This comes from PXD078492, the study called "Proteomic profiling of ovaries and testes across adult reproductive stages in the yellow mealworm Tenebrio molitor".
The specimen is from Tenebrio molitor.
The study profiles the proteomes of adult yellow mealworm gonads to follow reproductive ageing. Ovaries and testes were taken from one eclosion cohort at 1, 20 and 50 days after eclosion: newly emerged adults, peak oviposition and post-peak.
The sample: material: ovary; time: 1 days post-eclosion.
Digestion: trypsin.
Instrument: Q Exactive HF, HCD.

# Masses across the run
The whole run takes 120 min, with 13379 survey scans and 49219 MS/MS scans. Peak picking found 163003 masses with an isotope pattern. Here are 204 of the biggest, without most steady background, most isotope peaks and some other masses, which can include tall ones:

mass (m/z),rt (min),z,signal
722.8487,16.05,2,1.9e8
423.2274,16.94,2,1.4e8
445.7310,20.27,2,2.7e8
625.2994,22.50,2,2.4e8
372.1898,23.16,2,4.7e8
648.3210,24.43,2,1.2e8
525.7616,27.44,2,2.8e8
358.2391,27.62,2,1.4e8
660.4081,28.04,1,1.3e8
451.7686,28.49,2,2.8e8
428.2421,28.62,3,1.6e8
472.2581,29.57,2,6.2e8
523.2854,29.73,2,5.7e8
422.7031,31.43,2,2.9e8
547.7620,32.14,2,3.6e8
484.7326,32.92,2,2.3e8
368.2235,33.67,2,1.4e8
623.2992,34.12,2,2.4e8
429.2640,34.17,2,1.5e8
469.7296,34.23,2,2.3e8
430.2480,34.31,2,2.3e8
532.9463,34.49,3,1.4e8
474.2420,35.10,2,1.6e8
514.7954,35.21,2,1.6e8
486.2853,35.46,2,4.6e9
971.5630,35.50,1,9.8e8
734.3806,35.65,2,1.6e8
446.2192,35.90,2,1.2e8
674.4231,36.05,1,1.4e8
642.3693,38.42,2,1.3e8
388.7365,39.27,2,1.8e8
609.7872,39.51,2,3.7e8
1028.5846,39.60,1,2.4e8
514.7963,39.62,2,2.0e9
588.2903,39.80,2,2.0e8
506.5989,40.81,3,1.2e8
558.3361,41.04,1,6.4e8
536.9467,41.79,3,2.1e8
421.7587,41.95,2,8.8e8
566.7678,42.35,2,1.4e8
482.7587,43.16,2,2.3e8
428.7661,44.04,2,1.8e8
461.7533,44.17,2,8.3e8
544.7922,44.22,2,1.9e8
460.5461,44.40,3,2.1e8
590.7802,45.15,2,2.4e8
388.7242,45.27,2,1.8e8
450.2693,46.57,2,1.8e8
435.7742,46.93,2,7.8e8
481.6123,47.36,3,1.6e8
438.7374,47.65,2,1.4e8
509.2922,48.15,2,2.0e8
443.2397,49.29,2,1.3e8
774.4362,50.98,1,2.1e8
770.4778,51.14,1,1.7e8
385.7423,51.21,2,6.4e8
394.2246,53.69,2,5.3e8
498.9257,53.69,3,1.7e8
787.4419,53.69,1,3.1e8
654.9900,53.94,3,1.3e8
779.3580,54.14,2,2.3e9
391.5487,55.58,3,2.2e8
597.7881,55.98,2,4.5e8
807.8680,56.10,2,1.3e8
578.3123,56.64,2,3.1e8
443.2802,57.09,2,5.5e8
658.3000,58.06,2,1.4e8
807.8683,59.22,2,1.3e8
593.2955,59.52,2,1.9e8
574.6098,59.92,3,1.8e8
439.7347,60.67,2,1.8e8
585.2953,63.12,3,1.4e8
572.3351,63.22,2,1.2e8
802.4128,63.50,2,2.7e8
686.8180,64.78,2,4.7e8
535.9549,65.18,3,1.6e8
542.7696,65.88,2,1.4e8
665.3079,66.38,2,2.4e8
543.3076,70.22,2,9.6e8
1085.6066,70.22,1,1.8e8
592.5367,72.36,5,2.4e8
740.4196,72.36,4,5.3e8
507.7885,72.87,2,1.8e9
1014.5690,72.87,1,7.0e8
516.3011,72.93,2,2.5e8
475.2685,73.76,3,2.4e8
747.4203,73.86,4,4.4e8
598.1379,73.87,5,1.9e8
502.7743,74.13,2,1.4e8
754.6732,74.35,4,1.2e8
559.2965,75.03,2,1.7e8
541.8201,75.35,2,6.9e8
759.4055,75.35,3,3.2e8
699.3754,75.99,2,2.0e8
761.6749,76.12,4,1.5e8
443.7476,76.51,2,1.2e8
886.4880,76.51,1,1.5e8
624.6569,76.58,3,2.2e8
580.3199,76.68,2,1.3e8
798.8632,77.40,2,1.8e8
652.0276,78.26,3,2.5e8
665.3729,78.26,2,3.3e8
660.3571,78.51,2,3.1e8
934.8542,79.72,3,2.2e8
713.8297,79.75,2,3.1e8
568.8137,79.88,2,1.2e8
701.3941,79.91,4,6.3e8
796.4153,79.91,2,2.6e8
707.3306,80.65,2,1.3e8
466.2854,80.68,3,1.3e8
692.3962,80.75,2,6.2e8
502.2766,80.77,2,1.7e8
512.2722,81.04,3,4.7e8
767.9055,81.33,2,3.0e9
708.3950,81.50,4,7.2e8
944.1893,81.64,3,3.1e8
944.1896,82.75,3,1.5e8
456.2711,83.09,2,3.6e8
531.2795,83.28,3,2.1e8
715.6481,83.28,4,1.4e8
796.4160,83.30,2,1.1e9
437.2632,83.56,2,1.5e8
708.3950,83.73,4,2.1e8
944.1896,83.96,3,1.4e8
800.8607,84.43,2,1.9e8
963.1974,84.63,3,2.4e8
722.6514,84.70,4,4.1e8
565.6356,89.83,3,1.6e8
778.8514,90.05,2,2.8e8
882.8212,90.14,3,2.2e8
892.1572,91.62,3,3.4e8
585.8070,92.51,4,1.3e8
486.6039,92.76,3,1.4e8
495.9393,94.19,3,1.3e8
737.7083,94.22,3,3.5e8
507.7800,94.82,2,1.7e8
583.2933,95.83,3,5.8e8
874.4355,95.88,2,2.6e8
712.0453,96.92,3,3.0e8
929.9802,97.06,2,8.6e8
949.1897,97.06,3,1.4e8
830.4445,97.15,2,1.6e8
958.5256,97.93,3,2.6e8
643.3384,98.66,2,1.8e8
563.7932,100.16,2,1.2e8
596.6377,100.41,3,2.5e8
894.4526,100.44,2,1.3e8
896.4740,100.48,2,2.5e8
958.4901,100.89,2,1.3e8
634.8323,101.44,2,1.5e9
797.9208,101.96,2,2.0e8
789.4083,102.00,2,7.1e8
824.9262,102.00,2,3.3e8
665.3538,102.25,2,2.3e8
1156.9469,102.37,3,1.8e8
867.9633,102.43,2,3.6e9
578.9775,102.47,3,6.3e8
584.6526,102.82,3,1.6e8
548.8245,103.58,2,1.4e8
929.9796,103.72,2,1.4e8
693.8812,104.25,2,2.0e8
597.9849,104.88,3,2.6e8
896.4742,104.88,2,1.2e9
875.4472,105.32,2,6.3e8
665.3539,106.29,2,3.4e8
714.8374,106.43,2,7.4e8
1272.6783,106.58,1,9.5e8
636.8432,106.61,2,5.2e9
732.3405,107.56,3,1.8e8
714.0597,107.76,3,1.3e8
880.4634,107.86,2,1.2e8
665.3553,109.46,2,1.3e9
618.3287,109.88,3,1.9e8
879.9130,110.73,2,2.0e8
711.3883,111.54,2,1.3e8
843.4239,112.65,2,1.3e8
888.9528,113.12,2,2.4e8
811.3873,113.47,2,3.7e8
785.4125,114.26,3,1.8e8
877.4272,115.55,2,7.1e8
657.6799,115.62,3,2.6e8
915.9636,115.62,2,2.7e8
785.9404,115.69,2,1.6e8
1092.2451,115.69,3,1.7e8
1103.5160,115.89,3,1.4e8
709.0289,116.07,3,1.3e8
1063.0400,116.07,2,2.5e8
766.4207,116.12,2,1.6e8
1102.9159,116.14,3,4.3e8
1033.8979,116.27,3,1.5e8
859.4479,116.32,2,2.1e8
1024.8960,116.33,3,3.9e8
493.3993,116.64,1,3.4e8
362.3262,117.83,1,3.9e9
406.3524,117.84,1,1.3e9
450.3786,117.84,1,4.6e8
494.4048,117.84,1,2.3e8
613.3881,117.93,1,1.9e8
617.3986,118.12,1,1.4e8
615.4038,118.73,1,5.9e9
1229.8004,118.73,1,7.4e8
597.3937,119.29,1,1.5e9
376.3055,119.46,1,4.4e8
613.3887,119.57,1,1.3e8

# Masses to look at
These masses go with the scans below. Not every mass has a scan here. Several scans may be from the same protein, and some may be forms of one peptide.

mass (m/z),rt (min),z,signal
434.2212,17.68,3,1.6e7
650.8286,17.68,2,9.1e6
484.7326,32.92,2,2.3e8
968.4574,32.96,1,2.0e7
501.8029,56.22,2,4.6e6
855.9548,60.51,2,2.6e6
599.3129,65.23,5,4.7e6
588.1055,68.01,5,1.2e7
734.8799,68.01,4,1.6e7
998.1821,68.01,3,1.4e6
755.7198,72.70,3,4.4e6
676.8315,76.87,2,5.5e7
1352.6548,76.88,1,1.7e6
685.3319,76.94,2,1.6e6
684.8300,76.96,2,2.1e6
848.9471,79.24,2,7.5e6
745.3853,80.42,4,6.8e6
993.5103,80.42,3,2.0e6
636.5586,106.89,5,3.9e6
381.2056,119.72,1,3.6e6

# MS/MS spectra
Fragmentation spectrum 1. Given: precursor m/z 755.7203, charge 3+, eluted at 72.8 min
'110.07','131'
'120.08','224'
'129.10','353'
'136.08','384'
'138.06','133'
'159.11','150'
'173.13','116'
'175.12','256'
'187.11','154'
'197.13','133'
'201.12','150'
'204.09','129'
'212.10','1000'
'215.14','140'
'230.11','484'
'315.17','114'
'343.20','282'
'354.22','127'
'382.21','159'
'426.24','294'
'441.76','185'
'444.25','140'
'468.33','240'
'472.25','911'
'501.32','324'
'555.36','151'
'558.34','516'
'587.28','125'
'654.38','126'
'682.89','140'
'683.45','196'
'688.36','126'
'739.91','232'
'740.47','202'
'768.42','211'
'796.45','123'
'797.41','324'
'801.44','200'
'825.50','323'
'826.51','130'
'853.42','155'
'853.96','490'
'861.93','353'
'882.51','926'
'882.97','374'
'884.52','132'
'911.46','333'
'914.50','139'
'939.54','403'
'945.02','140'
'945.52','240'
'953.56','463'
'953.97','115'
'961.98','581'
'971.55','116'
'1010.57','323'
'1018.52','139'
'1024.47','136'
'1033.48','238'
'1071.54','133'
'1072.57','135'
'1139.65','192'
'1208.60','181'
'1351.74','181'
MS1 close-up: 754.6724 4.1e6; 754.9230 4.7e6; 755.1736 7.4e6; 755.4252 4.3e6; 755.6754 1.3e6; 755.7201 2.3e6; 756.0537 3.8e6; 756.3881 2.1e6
What each peak is:
* 472.25 = y5
* 587.28 = y6
* 1071.54 = y10
* 1208.60 = y11
* 797.41 = y15++
* 861.93 = y16++
* 911.46 = y17++
* 961.98 = y18++
* 1018.52 = y19++
* 230.11 = b2
* 343.20 = b3
* 444.25 = b4
* 129.10 = y1-H2O
* 187.11 = y2-NH3
* 212.10 = b2-H2O
* 426.24 = b4-H2O
* 110.07 = imm. H
Likeliest peptide: [Carbamyl]-SVITVEGNTLHEVQKDPNGGK 0.35
Source protein: Fatty acid-binding protein, muscle (GEV33_010106, A0A8J6HDJ3), if the peptide is right

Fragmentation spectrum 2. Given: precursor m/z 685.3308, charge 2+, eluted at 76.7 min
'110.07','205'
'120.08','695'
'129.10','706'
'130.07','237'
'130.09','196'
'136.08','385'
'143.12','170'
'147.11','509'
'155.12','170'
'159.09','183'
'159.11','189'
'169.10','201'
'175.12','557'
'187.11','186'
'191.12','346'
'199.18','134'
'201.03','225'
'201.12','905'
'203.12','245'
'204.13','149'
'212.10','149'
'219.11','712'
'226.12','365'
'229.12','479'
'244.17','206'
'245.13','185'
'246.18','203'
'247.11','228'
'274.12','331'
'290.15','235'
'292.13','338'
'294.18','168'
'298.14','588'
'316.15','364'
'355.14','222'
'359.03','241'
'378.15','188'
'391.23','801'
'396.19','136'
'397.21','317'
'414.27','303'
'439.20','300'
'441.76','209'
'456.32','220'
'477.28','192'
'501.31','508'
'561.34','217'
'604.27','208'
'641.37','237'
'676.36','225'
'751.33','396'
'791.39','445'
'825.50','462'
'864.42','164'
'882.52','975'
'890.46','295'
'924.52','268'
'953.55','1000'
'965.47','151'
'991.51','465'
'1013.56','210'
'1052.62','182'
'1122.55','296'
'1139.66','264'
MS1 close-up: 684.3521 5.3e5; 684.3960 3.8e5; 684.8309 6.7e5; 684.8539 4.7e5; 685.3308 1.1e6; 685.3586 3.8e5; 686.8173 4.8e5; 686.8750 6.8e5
What each peak is:
* 175.12 = y1
* 561.34 = y5
* 676.36 = y6
* 791.39 = y7
* 890.46 = y8
* 991.51 = y9
* 1122.55 = y10
* 247.11 = b2
* 378.15 = b3
* 219.11 = a2
Likeliest peptide: M[Oxidation]VMTVDDITATR at M+1 0.98
Source protein: Fatty acid-binding protein, muscle (GEV33_010106, A0A8J6HDJ3)

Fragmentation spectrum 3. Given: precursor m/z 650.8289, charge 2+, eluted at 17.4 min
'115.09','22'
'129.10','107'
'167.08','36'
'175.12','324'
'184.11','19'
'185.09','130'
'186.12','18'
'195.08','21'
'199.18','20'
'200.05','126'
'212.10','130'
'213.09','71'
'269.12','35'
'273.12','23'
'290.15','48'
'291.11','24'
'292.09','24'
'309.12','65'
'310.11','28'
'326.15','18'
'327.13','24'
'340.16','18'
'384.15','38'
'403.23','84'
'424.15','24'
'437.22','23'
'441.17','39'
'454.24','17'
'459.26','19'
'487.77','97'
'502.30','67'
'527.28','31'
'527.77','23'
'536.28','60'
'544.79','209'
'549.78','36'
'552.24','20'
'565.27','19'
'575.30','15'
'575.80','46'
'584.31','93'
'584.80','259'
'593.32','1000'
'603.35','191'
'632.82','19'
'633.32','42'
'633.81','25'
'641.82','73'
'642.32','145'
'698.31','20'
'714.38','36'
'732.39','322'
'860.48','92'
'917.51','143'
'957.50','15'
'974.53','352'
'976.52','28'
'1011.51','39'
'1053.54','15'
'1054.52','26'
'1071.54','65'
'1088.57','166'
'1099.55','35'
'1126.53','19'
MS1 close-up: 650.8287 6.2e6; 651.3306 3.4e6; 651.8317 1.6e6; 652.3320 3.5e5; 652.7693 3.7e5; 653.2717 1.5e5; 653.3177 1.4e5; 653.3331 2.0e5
What each peak is:
* 175.12 = y1
* 290.15 = y2
* 403.23 = y3
* 502.30 = y4
* 603.35 = y5
* 732.39 = y6
* 860.48 = y7
* 917.51 = y8
* 459.26 = y8++
* 974.53 = y9
* 487.77 = y9++
* 1088.57 = y10
* 544.79 = y10++
* 593.32 = y11++
* 213.09 = b2
* 327.13 = b3
* 384.15 = b4
* 441.17 = b5
* 698.31 = b7
* 1011.51 = b10
* 1126.53 = b11
* 273.12 = y2-NH3
* 714.38 = y6-H2O
* 957.50 = y9-NH3
* 1071.54 = y10-NH3
* 536.28 = y10-NH3++
* 584.31 = y11-H2O++
* 584.80 = y11-NH3++
* 195.08 = b2-H2O
* 309.12 = b3-H2O
* 310.11 = b3-NH3
* 424.15 = b5-NH3
* 552.24 = b6-NH3
* 185.09 = a2
* 641.82 = prec-H2O++
* 642.32 = prec-NH3++
* 184.11 = internal PN-CO
* 186.12 = internal GK
* 212.10 = internal PN
* 269.12 = internal PNG
* 326.15 = internal PNGG
* 454.24 = internal PNGGK
Likeliest peptide: DPNGGKETVIDR 0.99
Source protein: Fatty acid-binding protein, muscle (GEV33_010106, A0A8J6HDJ3)

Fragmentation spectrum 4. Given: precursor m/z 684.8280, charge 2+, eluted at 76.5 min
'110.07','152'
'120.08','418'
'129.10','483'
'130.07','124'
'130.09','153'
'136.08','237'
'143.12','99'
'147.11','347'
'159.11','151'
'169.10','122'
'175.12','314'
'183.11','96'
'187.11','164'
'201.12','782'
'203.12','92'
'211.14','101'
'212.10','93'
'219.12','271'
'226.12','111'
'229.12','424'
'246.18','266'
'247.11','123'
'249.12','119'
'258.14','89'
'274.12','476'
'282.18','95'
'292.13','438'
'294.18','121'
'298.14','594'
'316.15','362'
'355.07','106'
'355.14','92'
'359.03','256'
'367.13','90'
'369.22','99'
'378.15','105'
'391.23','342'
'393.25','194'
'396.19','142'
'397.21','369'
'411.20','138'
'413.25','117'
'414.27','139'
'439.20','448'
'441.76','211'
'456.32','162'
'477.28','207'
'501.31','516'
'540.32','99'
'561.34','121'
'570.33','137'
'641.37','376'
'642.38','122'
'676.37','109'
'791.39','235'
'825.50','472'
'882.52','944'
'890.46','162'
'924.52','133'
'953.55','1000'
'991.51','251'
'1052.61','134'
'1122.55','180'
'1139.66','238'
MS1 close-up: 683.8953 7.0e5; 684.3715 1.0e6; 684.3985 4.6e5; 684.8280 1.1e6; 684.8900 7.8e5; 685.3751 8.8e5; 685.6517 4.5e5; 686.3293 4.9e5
What each peak is:
* 175.12 = y1
* 561.34 = y5
* 676.37 = y6
* 791.39 = y7
* 396.19 = y7++
* 890.46 = y8
* 991.51 = y9
* 1122.55 = y10
* 247.11 = b2
* 378.15 = b3
* 183.11 = b2-CH4SO
* 219.12 = a2
Likeliest peptide: M[Oxidation]VMTVDDITATR 0.90
Source protein: Fatty acid-binding protein, muscle (GEV33_010106, A0A8J6HDJ3)

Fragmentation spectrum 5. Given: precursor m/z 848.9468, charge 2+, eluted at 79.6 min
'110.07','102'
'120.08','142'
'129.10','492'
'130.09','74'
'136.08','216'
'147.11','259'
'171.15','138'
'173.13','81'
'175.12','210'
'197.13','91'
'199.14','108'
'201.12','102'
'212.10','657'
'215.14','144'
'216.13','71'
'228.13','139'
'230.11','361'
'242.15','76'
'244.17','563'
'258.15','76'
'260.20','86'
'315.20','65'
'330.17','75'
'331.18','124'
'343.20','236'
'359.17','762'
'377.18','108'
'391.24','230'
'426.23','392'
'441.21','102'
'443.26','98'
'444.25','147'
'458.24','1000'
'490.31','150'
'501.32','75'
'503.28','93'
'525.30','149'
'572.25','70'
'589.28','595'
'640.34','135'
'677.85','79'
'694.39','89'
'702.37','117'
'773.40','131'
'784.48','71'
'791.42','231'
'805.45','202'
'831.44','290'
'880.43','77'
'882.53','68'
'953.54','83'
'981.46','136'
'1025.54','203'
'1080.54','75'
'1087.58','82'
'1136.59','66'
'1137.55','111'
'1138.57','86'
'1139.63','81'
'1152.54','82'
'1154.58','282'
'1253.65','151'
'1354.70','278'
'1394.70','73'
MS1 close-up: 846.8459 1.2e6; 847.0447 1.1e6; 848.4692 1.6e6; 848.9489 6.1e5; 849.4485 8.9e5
What each peak is:
* 147.11 = y1
* 503.28 = y4
* 640.34 = y5
* 1025.54 = y9
* 1154.58 = y10
* 1253.65 = y11
* 1354.70 = y12
* 677.85 = y12++
* 230.11 = b2
* 343.20 = b3
* 444.25 = b4
* 129.10 = y1-H2O
* 130.09 = y1-NH3
* 258.15 = y2-NH3
* 1136.59 = y10-H2O
* 1137.55 = y10-NH3
* 212.10 = b2-H2O
* 426.23 = b4-H2O
* 525.30 = b5-H2O
* 315.20 = a3
* 330.17 = internal TVE
* 110.07 = imm. H
Likeliest peptide: [Carbamyl]-SVITVEGNTLHEVQK 0.85
Source protein: Fatty acid-binding protein, muscle (GEV33_010106, A0A8J6HDJ3)

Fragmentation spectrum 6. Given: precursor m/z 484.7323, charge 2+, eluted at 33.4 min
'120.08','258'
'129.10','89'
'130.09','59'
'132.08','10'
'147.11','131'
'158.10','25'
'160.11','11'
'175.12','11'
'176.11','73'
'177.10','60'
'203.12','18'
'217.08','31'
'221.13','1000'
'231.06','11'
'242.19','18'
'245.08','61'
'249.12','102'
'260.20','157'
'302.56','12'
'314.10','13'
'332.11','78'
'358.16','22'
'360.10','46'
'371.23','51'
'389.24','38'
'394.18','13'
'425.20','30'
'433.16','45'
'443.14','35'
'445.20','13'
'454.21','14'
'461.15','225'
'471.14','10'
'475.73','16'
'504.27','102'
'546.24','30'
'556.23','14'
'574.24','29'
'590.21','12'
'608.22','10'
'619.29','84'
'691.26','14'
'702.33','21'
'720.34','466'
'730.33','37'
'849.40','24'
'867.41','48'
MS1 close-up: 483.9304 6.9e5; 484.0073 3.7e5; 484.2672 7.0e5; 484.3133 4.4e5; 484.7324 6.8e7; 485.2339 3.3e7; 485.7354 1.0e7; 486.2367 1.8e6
What each peak is:
* 147.11 = y1
* 260.20 = y2
* 389.24 = y3
* 504.27 = y4
* 619.29 = y5
* 720.34 = y6
* 867.41 = y7
* 249.12 = b2
* 129.10 = y1-H2O
* 130.09 = y1-NH3
* 242.19 = y2-H2O
* 371.23 = y3-H2O
* 702.33 = y6-H2O
* 849.40 = y7-H2O
* 425.20 = y7-H2O++
* 691.26 = b6-H2O
* 221.13 = a2
* 475.73 = prec-H2O++
* 217.08 = internal TD
* 231.06 = internal DD
* 245.08 = internal DE
* 314.10 = internal TDD-H2O
* 332.11 = internal TDD
* 358.16 = internal DEI
* 360.10 = internal DDE
* 461.15 = internal TDDE
* 120.08 = imm. F
Likeliest peptide: TFTDDEIK 0.99
Source protein: Fatty acid-binding protein, muscle (GEV33_010106, A0A8J6HDJ3)

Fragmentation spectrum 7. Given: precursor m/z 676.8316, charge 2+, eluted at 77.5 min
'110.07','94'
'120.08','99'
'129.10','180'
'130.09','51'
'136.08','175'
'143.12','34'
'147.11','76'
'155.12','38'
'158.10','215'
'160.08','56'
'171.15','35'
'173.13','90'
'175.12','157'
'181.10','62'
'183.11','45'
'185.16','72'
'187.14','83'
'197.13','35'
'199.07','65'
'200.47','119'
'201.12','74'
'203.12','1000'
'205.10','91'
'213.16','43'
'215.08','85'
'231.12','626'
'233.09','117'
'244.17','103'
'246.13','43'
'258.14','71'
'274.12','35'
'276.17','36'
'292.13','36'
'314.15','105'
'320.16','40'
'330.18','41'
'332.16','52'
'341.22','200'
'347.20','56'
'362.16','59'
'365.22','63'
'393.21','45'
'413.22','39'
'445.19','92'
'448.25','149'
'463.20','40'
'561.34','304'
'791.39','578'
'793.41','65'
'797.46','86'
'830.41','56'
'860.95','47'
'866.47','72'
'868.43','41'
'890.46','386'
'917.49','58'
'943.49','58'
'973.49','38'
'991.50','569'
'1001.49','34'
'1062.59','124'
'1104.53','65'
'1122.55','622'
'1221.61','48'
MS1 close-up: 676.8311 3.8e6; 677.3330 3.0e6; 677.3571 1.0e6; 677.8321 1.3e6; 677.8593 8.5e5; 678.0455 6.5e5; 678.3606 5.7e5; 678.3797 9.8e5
Relative to scan 4, this peptide measures about 15.99 Da lighter. Recurring here: scan 4's y1, y5, y7, y8, y9 and y10. Shifted by that mass: scan 4's b2 to 231.12, b3 to 362.16.
What each peak is:
* 175.12 = y1
* 276.17 = y2
* 347.20 = y3
* 448.25 = y4
* 561.34 = y5
* 791.39 = y7
* 890.46 = y8
* 991.50 = y9
* 1122.55 = y10
* 1221.61 = y11
* 231.12 = b2
* 362.16 = b3
* 463.20 = b4
* 330.18 = y3-NH3
* 973.49 = y9-H2O
* 1104.53 = y10-H2O
* 445.19 = b4-H2O
* 203.12 = a2
* 173.13 = internal TV-CO
* 183.11 = internal TV-H2O
* 201.12 = internal TV
* 205.10 = internal MT-CO
* 215.08 = internal MT-H2O
* 233.09 = internal MT
* 314.15 = internal VMT-H2O
* 332.16 = internal VMT
Likeliest peptide: MVMTVDDITATR 0.99
Source protein: Fatty acid-binding protein, muscle (GEV33_010106, A0A8J6HDJ3)

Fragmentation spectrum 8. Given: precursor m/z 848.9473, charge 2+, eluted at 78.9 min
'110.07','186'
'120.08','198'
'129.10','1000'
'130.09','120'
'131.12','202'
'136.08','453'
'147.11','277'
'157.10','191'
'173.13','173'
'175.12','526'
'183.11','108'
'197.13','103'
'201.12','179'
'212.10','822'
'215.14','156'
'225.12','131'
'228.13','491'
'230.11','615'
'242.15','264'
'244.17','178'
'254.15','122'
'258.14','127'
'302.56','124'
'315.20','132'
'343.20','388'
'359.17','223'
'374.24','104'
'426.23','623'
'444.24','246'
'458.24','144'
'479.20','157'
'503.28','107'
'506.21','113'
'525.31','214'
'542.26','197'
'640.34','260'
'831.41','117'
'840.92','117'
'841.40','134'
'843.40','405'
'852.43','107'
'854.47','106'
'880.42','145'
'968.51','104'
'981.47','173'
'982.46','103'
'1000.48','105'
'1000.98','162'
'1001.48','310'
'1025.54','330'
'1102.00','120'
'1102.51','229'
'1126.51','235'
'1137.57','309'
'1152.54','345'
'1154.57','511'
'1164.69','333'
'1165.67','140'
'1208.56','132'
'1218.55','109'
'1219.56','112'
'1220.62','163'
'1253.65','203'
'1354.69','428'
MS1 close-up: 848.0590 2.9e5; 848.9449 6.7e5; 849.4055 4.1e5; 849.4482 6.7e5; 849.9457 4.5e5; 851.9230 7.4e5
The same precursor as scan 5. Shared peaks include scan 5's b4, y1, y4, y5, y9, y10, y11 and y12.
What each peak is:
* 147.11 = y1
* 374.24 = y3
* 503.28 = y4
* 640.34 = y5
* 854.47 = y7
* 968.51 = y8
* 1025.54 = y9
* 1154.57 = y10
* 1253.65 = y11
* 1354.69 = y12
* 230.11 = b2
* 343.20 = b3
* 444.24 = b4
* 129.10 = y1-H2O
* 130.09 = y1-NH3
* 258.14 = y2-NH3
* 212.10 = b2-H2O
* 426.23 = b4-H2O
* 525.31 = b5-H2O
* 315.20 = a3
* 173.13 = internal TV-CO
* 183.11 = internal TV-H2O
* 197.13 = internal IT-H2O
* 201.12 = internal TV
* 215.14 = internal IT
* 228.13 = internal VQ
* 110.07 = imm. H
Likeliest peptide: [Carbamyl]-SVITVEGNTLHEVQK 0.85
Source protein: Fatty acid-binding protein, muscle (GEV33_010106, A0A8J6HDJ3)

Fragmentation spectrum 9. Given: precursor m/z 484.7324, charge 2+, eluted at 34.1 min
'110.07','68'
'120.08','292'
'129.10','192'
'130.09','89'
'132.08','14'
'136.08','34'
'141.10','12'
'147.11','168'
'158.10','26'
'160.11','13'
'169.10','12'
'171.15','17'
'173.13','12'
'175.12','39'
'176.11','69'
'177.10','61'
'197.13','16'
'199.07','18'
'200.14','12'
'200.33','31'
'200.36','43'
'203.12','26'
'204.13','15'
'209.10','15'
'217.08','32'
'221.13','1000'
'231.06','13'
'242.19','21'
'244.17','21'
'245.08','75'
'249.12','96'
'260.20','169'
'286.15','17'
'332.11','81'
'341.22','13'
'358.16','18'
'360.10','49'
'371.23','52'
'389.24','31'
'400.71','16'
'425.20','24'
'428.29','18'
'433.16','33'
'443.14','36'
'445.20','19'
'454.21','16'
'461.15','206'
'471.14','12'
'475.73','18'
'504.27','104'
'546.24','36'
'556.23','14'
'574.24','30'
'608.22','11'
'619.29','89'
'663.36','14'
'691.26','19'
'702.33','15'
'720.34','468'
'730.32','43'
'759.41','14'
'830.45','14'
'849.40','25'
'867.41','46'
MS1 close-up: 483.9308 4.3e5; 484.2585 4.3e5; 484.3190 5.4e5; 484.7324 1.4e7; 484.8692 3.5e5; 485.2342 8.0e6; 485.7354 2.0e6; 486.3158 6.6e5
Same precursor as scan 6. The peaks in common include scan 6's b2, y1, y2, y3, y4, y5, y6 and y7.
What each peak is:
* 147.11 = y1
* 260.20 = y2
* 389.24 = y3
* 504.27 = y4
* 619.29 = y5
* 720.34 = y6
* 867.41 = y7
* 249.12 = b2
* 129.10 = y1-H2O
* 130.09 = y1-NH3
* 242.19 = y2-H2O
* 371.23 = y3-H2O
* 702.33 = y6-H2O
* 849.40 = y7-H2O
* 425.20 = y7-H2O++
* 691.26 = b6-H2O
* 221.13 = a2
* 475.73 = prec-H2O++
* 199.07 = internal TD-H2O
* 217.08 = internal TD
* 231.06 = internal DD
* 245.08 = internal DE
* 332.11 = internal TDD
* 358.16 = internal DEI
* 360.10 = internal DDE
* 461.15 = internal TDDE
* 120.08 = imm. F
Likeliest peptide: TFTDDEIK 0.99
Source protein: Fatty acid-binding protein, muscle (GEV33_010106, A0A8J6HDJ3)

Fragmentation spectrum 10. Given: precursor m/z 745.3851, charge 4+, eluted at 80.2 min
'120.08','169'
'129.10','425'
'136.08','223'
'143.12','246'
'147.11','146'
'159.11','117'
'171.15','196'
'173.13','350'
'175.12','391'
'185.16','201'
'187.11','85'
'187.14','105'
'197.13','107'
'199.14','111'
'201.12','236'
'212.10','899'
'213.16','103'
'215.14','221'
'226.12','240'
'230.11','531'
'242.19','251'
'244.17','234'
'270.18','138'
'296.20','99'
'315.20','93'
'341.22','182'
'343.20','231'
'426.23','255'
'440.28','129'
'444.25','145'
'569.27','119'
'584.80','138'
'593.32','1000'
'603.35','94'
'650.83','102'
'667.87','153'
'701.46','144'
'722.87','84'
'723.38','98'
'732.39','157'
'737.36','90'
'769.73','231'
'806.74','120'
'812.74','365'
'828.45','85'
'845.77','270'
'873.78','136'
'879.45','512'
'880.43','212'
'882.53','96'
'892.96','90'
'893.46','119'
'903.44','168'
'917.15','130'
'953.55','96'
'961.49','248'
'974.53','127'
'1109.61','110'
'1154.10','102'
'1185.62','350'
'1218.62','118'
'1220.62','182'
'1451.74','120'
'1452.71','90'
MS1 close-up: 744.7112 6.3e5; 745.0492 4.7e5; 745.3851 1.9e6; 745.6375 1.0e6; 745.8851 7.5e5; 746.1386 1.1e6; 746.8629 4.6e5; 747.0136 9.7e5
Against scan 8, the neutral mass is about 1281.63 Da heavier. Recurring here: scan 8's b2, b3 and b4.
What each peak is:
* 175.12 = y1
* 603.35 = y5
* 732.39 = y6
* 974.53 = y9
* 1185.62 = y11
* 593.32 = y11++
* 650.83 = y12++
* 892.96 = y16++
* 961.49 = y17++
* 1154.10 = y21++
* 769.73 = y21+++
* 1218.62 = y22++
* 812.74 = y22+++
* 845.77 = y23+++
* 879.45 = y24+++
* 917.15 = y25+++
* 230.11 = b2
* 343.20 = b3
* 444.25 = b4
* 584.80 = y11-NH3++
* 212.10 = b2-H2O
* 426.23 = b4-H2O
* 315.20 = a3
* 173.13 = internal TV-CO
* 185.16 = internal VI-CO
* 187.14 = internal IT-CO
* 197.13 = internal IT-H2O
* 201.12 = internal TV
* 213.16 = internal VI
* 215.14 = internal IT
* 893.46 = y16++ iso1
Likeliest peptide: [Carbamyl]-SVITVEGNTLHEVQKDPNGGKETVIDR 0.85
Source protein: Fatty acid-binding protein, muscle (GEV33_010106, A0A8J6HDJ3)

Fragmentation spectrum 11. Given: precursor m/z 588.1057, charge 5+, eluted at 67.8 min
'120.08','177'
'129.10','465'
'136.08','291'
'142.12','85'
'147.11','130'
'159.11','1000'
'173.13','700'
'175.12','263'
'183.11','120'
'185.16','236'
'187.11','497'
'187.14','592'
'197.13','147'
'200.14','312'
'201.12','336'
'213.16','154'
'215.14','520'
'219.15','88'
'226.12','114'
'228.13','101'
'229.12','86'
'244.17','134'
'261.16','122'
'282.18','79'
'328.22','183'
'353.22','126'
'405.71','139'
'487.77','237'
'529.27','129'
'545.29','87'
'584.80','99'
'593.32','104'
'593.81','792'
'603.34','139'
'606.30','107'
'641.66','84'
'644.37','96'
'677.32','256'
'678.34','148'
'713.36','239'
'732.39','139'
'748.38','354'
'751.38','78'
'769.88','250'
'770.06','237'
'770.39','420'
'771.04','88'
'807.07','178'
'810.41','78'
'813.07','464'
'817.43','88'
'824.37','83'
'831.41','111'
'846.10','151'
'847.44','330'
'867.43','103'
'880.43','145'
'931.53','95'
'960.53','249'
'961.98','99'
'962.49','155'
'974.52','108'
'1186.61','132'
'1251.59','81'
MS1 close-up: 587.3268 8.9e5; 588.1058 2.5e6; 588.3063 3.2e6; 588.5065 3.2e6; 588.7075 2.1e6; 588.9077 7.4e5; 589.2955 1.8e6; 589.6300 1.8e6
Compared with scan 10, this peptide measures about 42.02 Da lighter. Recurring here: scan 10's y1, y5, y6 and y9.
What each peak is:
* 175.12 = y1
* 603.34 = y5
* 732.39 = y6
* 974.52 = y9
* 487.77 = y9++
* 545.29 = y10++
* 1186.61 = y11
* 593.81 = y11++
* 961.98 = y17++
* 641.66 = y17+++
* 770.06 = y21+++
* 813.07 = y22+++
* 846.10 = y23+++
* 187.11 = b2
* 584.80 = y11-H2O++
* 770.39 = y14-H2O++
* 282.18 = b3-H2O
* 867.43 = b16-NH3++
* 159.11 = a2
Likeliest peptide: SVITVEGNTLHEVQKDPN[Deamidated]GGKETVIDR 0.90
Source protein: Fatty acid-binding protein, muscle (GEV33_010106, A0A8J6HDJ3)

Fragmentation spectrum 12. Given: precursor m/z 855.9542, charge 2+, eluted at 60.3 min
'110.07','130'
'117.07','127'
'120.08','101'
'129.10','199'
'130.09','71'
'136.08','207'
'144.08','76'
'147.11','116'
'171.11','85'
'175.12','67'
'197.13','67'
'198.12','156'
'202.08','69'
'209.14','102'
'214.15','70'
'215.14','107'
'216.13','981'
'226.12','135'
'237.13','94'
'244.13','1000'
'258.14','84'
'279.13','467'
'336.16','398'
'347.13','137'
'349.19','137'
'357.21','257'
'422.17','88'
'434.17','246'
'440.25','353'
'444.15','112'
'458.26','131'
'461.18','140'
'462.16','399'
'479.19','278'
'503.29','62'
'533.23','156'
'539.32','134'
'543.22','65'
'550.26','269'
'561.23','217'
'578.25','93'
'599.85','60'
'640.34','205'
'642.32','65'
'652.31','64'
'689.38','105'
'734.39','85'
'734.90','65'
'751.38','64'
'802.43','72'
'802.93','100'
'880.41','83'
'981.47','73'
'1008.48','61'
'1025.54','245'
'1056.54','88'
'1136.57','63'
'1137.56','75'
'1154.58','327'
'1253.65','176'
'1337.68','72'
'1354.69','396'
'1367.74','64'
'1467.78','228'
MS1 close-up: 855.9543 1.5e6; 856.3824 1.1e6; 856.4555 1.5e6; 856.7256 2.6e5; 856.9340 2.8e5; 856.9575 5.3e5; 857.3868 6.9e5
Compared with scan 8, this peptide measures about 14.01 Da heavier. Recurring here: scan 8's y1, y5, y9, y10, y11 and y12. Moved by the same mass: that scan's b2 to 244.13, b3 to 357.21, b4 to 458.26.
What each peak is:
* 147.11 = y1
* 640.34 = y5
* 1025.54 = y9
* 1154.58 = y10
* 1253.65 = y11
* 1354.69 = y12
* 1467.78 = y13
* 734.39 = y13++
* 244.13 = b2
* 357.21 = b3
* 458.26 = b4
* 1337.68 = b12
* 129.10 = y1-H2O
* 130.09 = y1-NH3
* 258.14 = y2-NH3
* 1136.57 = y10-H2O
* 1137.56 = y10-NH3
* 226.12 = b2-H2O
* 440.25 = b4-H2O
* 539.32 = b5-H2O
* 117.07 = a1
* 216.13 = a2
* 197.13 = internal IT-H2O
* 215.14 = internal IT
* 110.07 = imm. H
Likeliest peptide: [Carbamidomethyl]-SVITVEGNTLHEVQK 0.65
Source protein: Fatty acid-binding protein, muscle (GEV33_010106, A0A8J6HDJ3), if the peptide is right

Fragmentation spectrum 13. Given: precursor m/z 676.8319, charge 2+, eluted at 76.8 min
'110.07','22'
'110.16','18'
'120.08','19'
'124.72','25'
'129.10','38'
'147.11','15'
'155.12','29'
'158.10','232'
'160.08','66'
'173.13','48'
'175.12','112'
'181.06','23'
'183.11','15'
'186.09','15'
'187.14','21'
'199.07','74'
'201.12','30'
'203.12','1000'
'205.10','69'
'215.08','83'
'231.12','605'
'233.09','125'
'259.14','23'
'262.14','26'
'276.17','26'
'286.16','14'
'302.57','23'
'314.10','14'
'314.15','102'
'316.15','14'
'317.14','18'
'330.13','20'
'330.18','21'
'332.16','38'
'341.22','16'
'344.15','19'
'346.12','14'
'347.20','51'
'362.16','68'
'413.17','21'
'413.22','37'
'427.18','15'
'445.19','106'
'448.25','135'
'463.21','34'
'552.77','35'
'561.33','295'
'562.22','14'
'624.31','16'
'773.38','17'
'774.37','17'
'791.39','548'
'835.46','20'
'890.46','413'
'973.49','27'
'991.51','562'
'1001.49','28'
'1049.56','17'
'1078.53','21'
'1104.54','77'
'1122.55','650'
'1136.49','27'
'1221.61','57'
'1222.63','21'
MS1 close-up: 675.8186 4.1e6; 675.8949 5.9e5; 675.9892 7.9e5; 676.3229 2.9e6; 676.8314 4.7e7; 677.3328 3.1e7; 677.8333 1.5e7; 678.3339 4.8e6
Same precursor as scan 7. Shared peaks include scan 7's y3, y4, y5, y7, y8, y9, y10 and y11.
What each peak is:
* 175.12 = y1
* 276.17 = y2
* 347.20 = y3
* 448.25 = y4
* 561.33 = y5
* 791.39 = y7
* 890.46 = y8
* 991.51 = y9
* 1122.55 = y10
* 1221.61 = y11
* 231.12 = b2
* 362.16 = b3
* 463.21 = b4
* 259.14 = y2-NH3
* 330.18 = y3-NH3
* 773.38 = y7-H2O
* 774.37 = y7-NH3
* 973.49 = y9-H2O
* 1104.54 = y10-H2O
* 552.77 = y10-H2O++
* 344.15 = b3-H2O
* 445.19 = b4-H2O
* 203.12 = a2
* 173.13 = internal TV-CO
* 183.11 = internal TV-H2O
* 201.12 = internal TV
* 205.10 = internal MT-CO
* 215.08 = internal MT-H2O
* 233.09 = internal MT
* 314.15 = internal VMT-H2O
* 316.15 = internal TVD
* 330.13 = internal VDD
* 332.16 = internal VMT
Likeliest peptide: MVMTVDDITATR 0.99
Source protein: Fatty acid-binding protein, muscle (GEV33_010106, A0A8J6HDJ3)

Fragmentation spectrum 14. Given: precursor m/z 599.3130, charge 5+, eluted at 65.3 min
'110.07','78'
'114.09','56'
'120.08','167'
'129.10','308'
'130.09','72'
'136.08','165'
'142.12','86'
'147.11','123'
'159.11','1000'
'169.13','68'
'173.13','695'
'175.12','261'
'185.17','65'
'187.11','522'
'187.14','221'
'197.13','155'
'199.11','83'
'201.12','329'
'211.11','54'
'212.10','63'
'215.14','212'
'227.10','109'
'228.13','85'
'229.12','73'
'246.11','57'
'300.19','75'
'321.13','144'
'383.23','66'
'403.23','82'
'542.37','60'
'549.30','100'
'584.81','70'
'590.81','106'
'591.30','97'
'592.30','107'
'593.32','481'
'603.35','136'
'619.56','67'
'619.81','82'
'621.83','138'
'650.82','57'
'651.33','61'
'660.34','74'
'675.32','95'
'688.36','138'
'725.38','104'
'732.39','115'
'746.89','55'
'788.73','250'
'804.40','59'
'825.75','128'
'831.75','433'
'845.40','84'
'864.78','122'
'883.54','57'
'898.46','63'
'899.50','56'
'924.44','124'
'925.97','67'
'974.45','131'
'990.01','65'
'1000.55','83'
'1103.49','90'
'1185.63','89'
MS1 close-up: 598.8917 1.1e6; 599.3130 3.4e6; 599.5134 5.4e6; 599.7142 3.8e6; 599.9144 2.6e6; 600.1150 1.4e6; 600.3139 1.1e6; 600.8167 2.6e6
What each peak is:
* 175.12 = y1
* 403.23 = y3
* 603.35 = y5
* 732.39 = y6
* 1185.63 = y11
* 593.32 = y11++
* 650.82 = y12++
* 990.01 = y17++
* 660.34 = y17+++
* 788.73 = y21+++
* 831.75 = y22+++
* 864.78 = y23+++
* 898.46 = y24+++
* 187.11 = b2
* 300.19 = b3
* 899.50 = y8-H2O
* 584.81 = y11-NH3++
* 383.23 = b4-H2O
* 159.11 = a2
* 173.13 = internal TV-CO
* 187.14 = internal IT-CO
* 197.13 = internal IT-H2O
* 201.12 = internal TV
* 211.11 = internal VE-H2O
* 212.10 = internal PN
* 215.14 = internal IT
* 228.13 = internal VQ
* 229.12 = internal VE
* 110.07 = imm. H
Likeliest peptide: SVITVEGNTLH[Carbamidomethyl]EVQKDPNGGKETVIDR 0.20 / SVITVEGNTLHE[Carbamidomethyl]VQKDPNGGKETVIDR 0.10
Source protein: Fatty acid-binding protein, muscle (GEV33_010106, A0A8J6HDJ3), if the peptide is right

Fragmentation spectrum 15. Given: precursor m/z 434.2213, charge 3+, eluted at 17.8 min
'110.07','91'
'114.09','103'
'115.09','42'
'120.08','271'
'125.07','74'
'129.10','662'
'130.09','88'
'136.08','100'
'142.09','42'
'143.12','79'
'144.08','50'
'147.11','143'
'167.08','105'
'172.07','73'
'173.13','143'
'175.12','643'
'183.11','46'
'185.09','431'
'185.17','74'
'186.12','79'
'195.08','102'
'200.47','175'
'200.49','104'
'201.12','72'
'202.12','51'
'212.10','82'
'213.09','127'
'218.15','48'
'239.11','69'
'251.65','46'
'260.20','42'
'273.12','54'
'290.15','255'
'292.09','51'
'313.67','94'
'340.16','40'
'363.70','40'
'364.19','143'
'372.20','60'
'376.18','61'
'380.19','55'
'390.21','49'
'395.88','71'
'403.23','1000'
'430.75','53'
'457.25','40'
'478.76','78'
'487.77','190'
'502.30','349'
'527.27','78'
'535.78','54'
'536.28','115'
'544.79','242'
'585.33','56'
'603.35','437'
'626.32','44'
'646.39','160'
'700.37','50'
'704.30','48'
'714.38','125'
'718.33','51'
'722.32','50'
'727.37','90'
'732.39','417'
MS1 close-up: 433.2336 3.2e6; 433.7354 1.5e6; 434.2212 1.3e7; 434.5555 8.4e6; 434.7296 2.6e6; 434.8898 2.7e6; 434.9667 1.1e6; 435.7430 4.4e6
Same neutral mass as scan 3, at another charge and at about the same time. Shared peaks include scan 3's y1, y2, y3, y4, y5, y6, y9++ and y10++.
What each peak is:
* 175.12 = y1
* 290.15 = y2
* 403.23 = y3
* 202.12 = y3++
* 502.30 = y4
* 251.65 = y4++
* 603.35 = y5
* 732.39 = y6
* 430.75 = y7++
* 487.77 = y9++
* 544.79 = y10++
* 395.88 = y11+++
* 213.09 = b2
* 273.12 = y2-NH3
* 714.38 = y6-H2O
* 478.76 = y9-H2O++
* 535.78 = y10-H2O++
* 536.28 = y10-NH3++
* 195.08 = b2-H2O
* 185.09 = a2
* 144.08 = internal NG-CO
* 172.07 = internal NG
* 173.13 = internal TV-CO
* 183.11 = internal TV-H2O
* 186.12 = internal GK
* 201.12 = internal TV
* 212.10 = internal PN
Likeliest peptide: DPNGGKETVIDR 0.99
Source protein: Fatty acid-binding protein, muscle (GEV33_010106, A0A8J6HDJ3)

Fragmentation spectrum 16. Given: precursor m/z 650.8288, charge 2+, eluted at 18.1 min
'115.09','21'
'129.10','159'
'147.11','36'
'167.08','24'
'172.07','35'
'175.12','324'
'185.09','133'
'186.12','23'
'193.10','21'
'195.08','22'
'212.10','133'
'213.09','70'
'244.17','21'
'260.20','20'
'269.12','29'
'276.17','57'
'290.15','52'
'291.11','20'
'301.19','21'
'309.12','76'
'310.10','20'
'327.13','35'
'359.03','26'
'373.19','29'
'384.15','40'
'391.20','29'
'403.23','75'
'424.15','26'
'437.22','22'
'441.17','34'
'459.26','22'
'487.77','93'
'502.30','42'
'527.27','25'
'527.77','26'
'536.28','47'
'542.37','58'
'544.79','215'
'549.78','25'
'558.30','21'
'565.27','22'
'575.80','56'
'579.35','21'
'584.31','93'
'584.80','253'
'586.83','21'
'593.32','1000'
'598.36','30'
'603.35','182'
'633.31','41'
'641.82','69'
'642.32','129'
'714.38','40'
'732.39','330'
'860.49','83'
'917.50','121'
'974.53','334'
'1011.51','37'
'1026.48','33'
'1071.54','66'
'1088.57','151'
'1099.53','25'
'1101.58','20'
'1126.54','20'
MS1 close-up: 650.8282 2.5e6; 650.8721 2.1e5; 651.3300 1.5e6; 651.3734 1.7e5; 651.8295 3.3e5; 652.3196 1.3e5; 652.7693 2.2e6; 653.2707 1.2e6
Same precursor as scan 3. Shared peaks include scan 3's y7, y8, y8++, y9, y9++, y10, y10++ and y11++.
What each peak is:
* 175.12 = y1
* 290.15 = y2
* 403.23 = y3
* 502.30 = y4
* 603.35 = y5
* 732.39 = y6
* 860.49 = y7
* 917.50 = y8
* 459.26 = y8++
* 974.53 = y9
* 487.77 = y9++
* 1088.57 = y10
* 544.79 = y10++
* 593.32 = y11++
* 213.09 = b2
* 327.13 = b3
* 384.15 = b4
* 441.17 = b5
* 1011.51 = b10
* 1126.54 = b11
* 714.38 = y6-H2O
* 1071.54 = y10-NH3
* 536.28 = y10-NH3++
* 584.31 = y11-H2O++
* 584.80 = y11-NH3++
* 195.08 = b2-H2O
* 309.12 = b3-H2O
* 310.10 = b3-NH3
* 424.15 = b5-NH3
* 185.09 = a2
* 641.82 = prec-H2O++
* 642.32 = prec-NH3++
* 172.07 = internal NG
* 186.12 = internal GK
* 212.10 = internal PN
* 269.12 = internal PNG
Likeliest peptide: DPNGGKETVIDR 0.99
Source protein: Fatty acid-binding protein, muscle (GEV33_010106, A0A8J6HDJ3)

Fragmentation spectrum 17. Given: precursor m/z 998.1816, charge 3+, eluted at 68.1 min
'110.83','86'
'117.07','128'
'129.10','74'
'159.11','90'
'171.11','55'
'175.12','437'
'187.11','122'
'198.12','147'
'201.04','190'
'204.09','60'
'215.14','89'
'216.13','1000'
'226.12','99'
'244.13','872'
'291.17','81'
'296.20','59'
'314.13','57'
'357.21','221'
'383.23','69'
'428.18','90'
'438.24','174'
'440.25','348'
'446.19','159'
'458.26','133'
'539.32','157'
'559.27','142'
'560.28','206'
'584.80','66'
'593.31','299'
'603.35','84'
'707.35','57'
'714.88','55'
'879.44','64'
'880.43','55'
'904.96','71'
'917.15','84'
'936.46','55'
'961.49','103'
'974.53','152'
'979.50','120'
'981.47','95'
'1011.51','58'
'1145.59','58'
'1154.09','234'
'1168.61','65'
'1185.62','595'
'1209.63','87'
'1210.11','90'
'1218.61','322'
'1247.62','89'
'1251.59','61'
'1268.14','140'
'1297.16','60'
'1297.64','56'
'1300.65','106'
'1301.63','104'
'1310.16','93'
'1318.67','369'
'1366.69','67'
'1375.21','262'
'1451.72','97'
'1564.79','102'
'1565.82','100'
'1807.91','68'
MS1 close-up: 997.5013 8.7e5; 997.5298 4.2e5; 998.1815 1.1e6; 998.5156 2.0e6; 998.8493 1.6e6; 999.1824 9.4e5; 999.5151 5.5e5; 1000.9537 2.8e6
What each peak is:
* 175.12 = y1
* 603.35 = y5
* 974.53 = y9
* 1185.62 = y11
* 593.31 = y11++
* 1300.65 = y12
* 714.88 = y13++
* 961.49 = y17++
* 1154.09 = y21++
* 1218.61 = y22++
* 1268.14 = y23++
* 1318.67 = y24++
* 879.44 = y24+++
* 1375.21 = y25++
* 917.15 = y25+++
* 244.13 = b2
* 357.21 = b3
* 458.26 = b4
* 1564.79 = b14
* 1807.91 = b16
* 584.80 = y11-NH3++
* 1210.11 = y22-NH3++
* 1310.16 = y24-NH3++
* 1366.69 = y25-NH3++
* 226.12 = b2-H2O
* 440.25 = b4-H2O
* 539.32 = b5-H2O
* 117.07 = a1
* 216.13 = a2
* 215.14 = internal IT
Likeliest peptide: [Carbamidomethyl]-SVITVEGNTLHEVQKDPNGGKETVIDR 0.40
Source protein: Fatty acid-binding protein, muscle (GEV33_010106, A0A8J6HDJ3), if the peptide is right

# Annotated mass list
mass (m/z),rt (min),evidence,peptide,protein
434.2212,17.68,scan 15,DPNGGKETVIDR,"Fatty acid-binding protein, muscle (A0A8J6HDJ3)"
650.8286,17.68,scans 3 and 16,DPNGGKETVIDR,"Fatty acid-binding protein, muscle (A0A8J6HDJ3)"
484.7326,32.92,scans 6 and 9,TFTDDEIK,"Fatty acid-binding protein, muscle (A0A8J6HDJ3)"
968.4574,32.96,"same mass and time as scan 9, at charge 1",TFTDDEIK,"Fatty acid-binding protein, muscle (A0A8J6HDJ3)"
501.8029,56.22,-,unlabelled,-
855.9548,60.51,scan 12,[Carbamidomethyl]-SVITVEGNTLHEVQK (uncertain),"Fatty acid-binding protein, muscle (A0A8J6HDJ3), if the peptide is right"
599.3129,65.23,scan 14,SVITVEGNTLH[Carbamidomethyl]EVQKDPNGGKETVIDR (only a guess),"Fatty acid-binding protein, muscle (A0A8J6HDJ3), if the peptide is right"
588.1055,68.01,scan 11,SVITVEGNTLHEVQKDPN[Deamidated]GGKETVIDR,"Fatty acid-binding protein, muscle (A0A8J6HDJ3)"
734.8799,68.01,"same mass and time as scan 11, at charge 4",SVITVEGNTLHEVQKDPN[Deamidated]GGKETVIDR,"Fatty acid-binding protein, muscle (A0A8J6HDJ3)"
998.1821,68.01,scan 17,[Carbamidomethyl]-SVITVEGNTLHEVQKDPNGGKETVIDR (only a guess),"Fatty acid-binding protein, muscle (A0A8J6HDJ3), if the peptide is right"
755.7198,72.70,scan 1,[Carbamyl]-SVITVEGNTLHEVQKDPNGGK (only a guess),"Fatty acid-binding protein, muscle (A0A8J6HDJ3), if the peptide is right"
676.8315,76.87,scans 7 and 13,MVMTVDDITATR,"Fatty acid-binding protein, muscle (A0A8J6HDJ3)"
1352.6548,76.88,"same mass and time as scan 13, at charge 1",MVMTVDDITATR,"Fatty acid-binding protein, muscle (A0A8J6HDJ3)"
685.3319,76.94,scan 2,M[Oxidation]VMTVDDITATR at M+1,"Fatty acid-binding protein, muscle (A0A8J6HDJ3)"
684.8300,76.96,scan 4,M[Oxidation]VMTVDDITATR,"Fatty acid-binding protein, muscle (A0A8J6HDJ3)"
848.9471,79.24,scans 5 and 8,[Carbamyl]-SVITVEGNTLHEVQK,"Fatty acid-binding protein, muscle (A0A8J6HDJ3)"
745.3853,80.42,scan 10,[Carbamyl]-SVITVEGNTLHEVQKDPNGGKETVIDR,"Fatty acid-binding protein, muscle (A0A8J6HDJ3)"
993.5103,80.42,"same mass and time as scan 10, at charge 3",[Carbamyl]-SVITVEGNTLHEVQKDPNGGKETVIDR,"Fatty acid-binding protein, muscle (A0A8J6HDJ3)"
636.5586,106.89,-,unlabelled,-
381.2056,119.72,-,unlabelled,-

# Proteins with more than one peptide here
- Scans 2, 3, 4, 5, 6, 7, 8, 9, 10, 11, 13, 15 and 16: 5 peptides of Fatty acid-binding protein, muscle (GEV33_010106, A0A8J6HDJ3). These scans cover residues 85-131 of its 137 residues. Scans 1, 12, 14 and 17 may belong here too.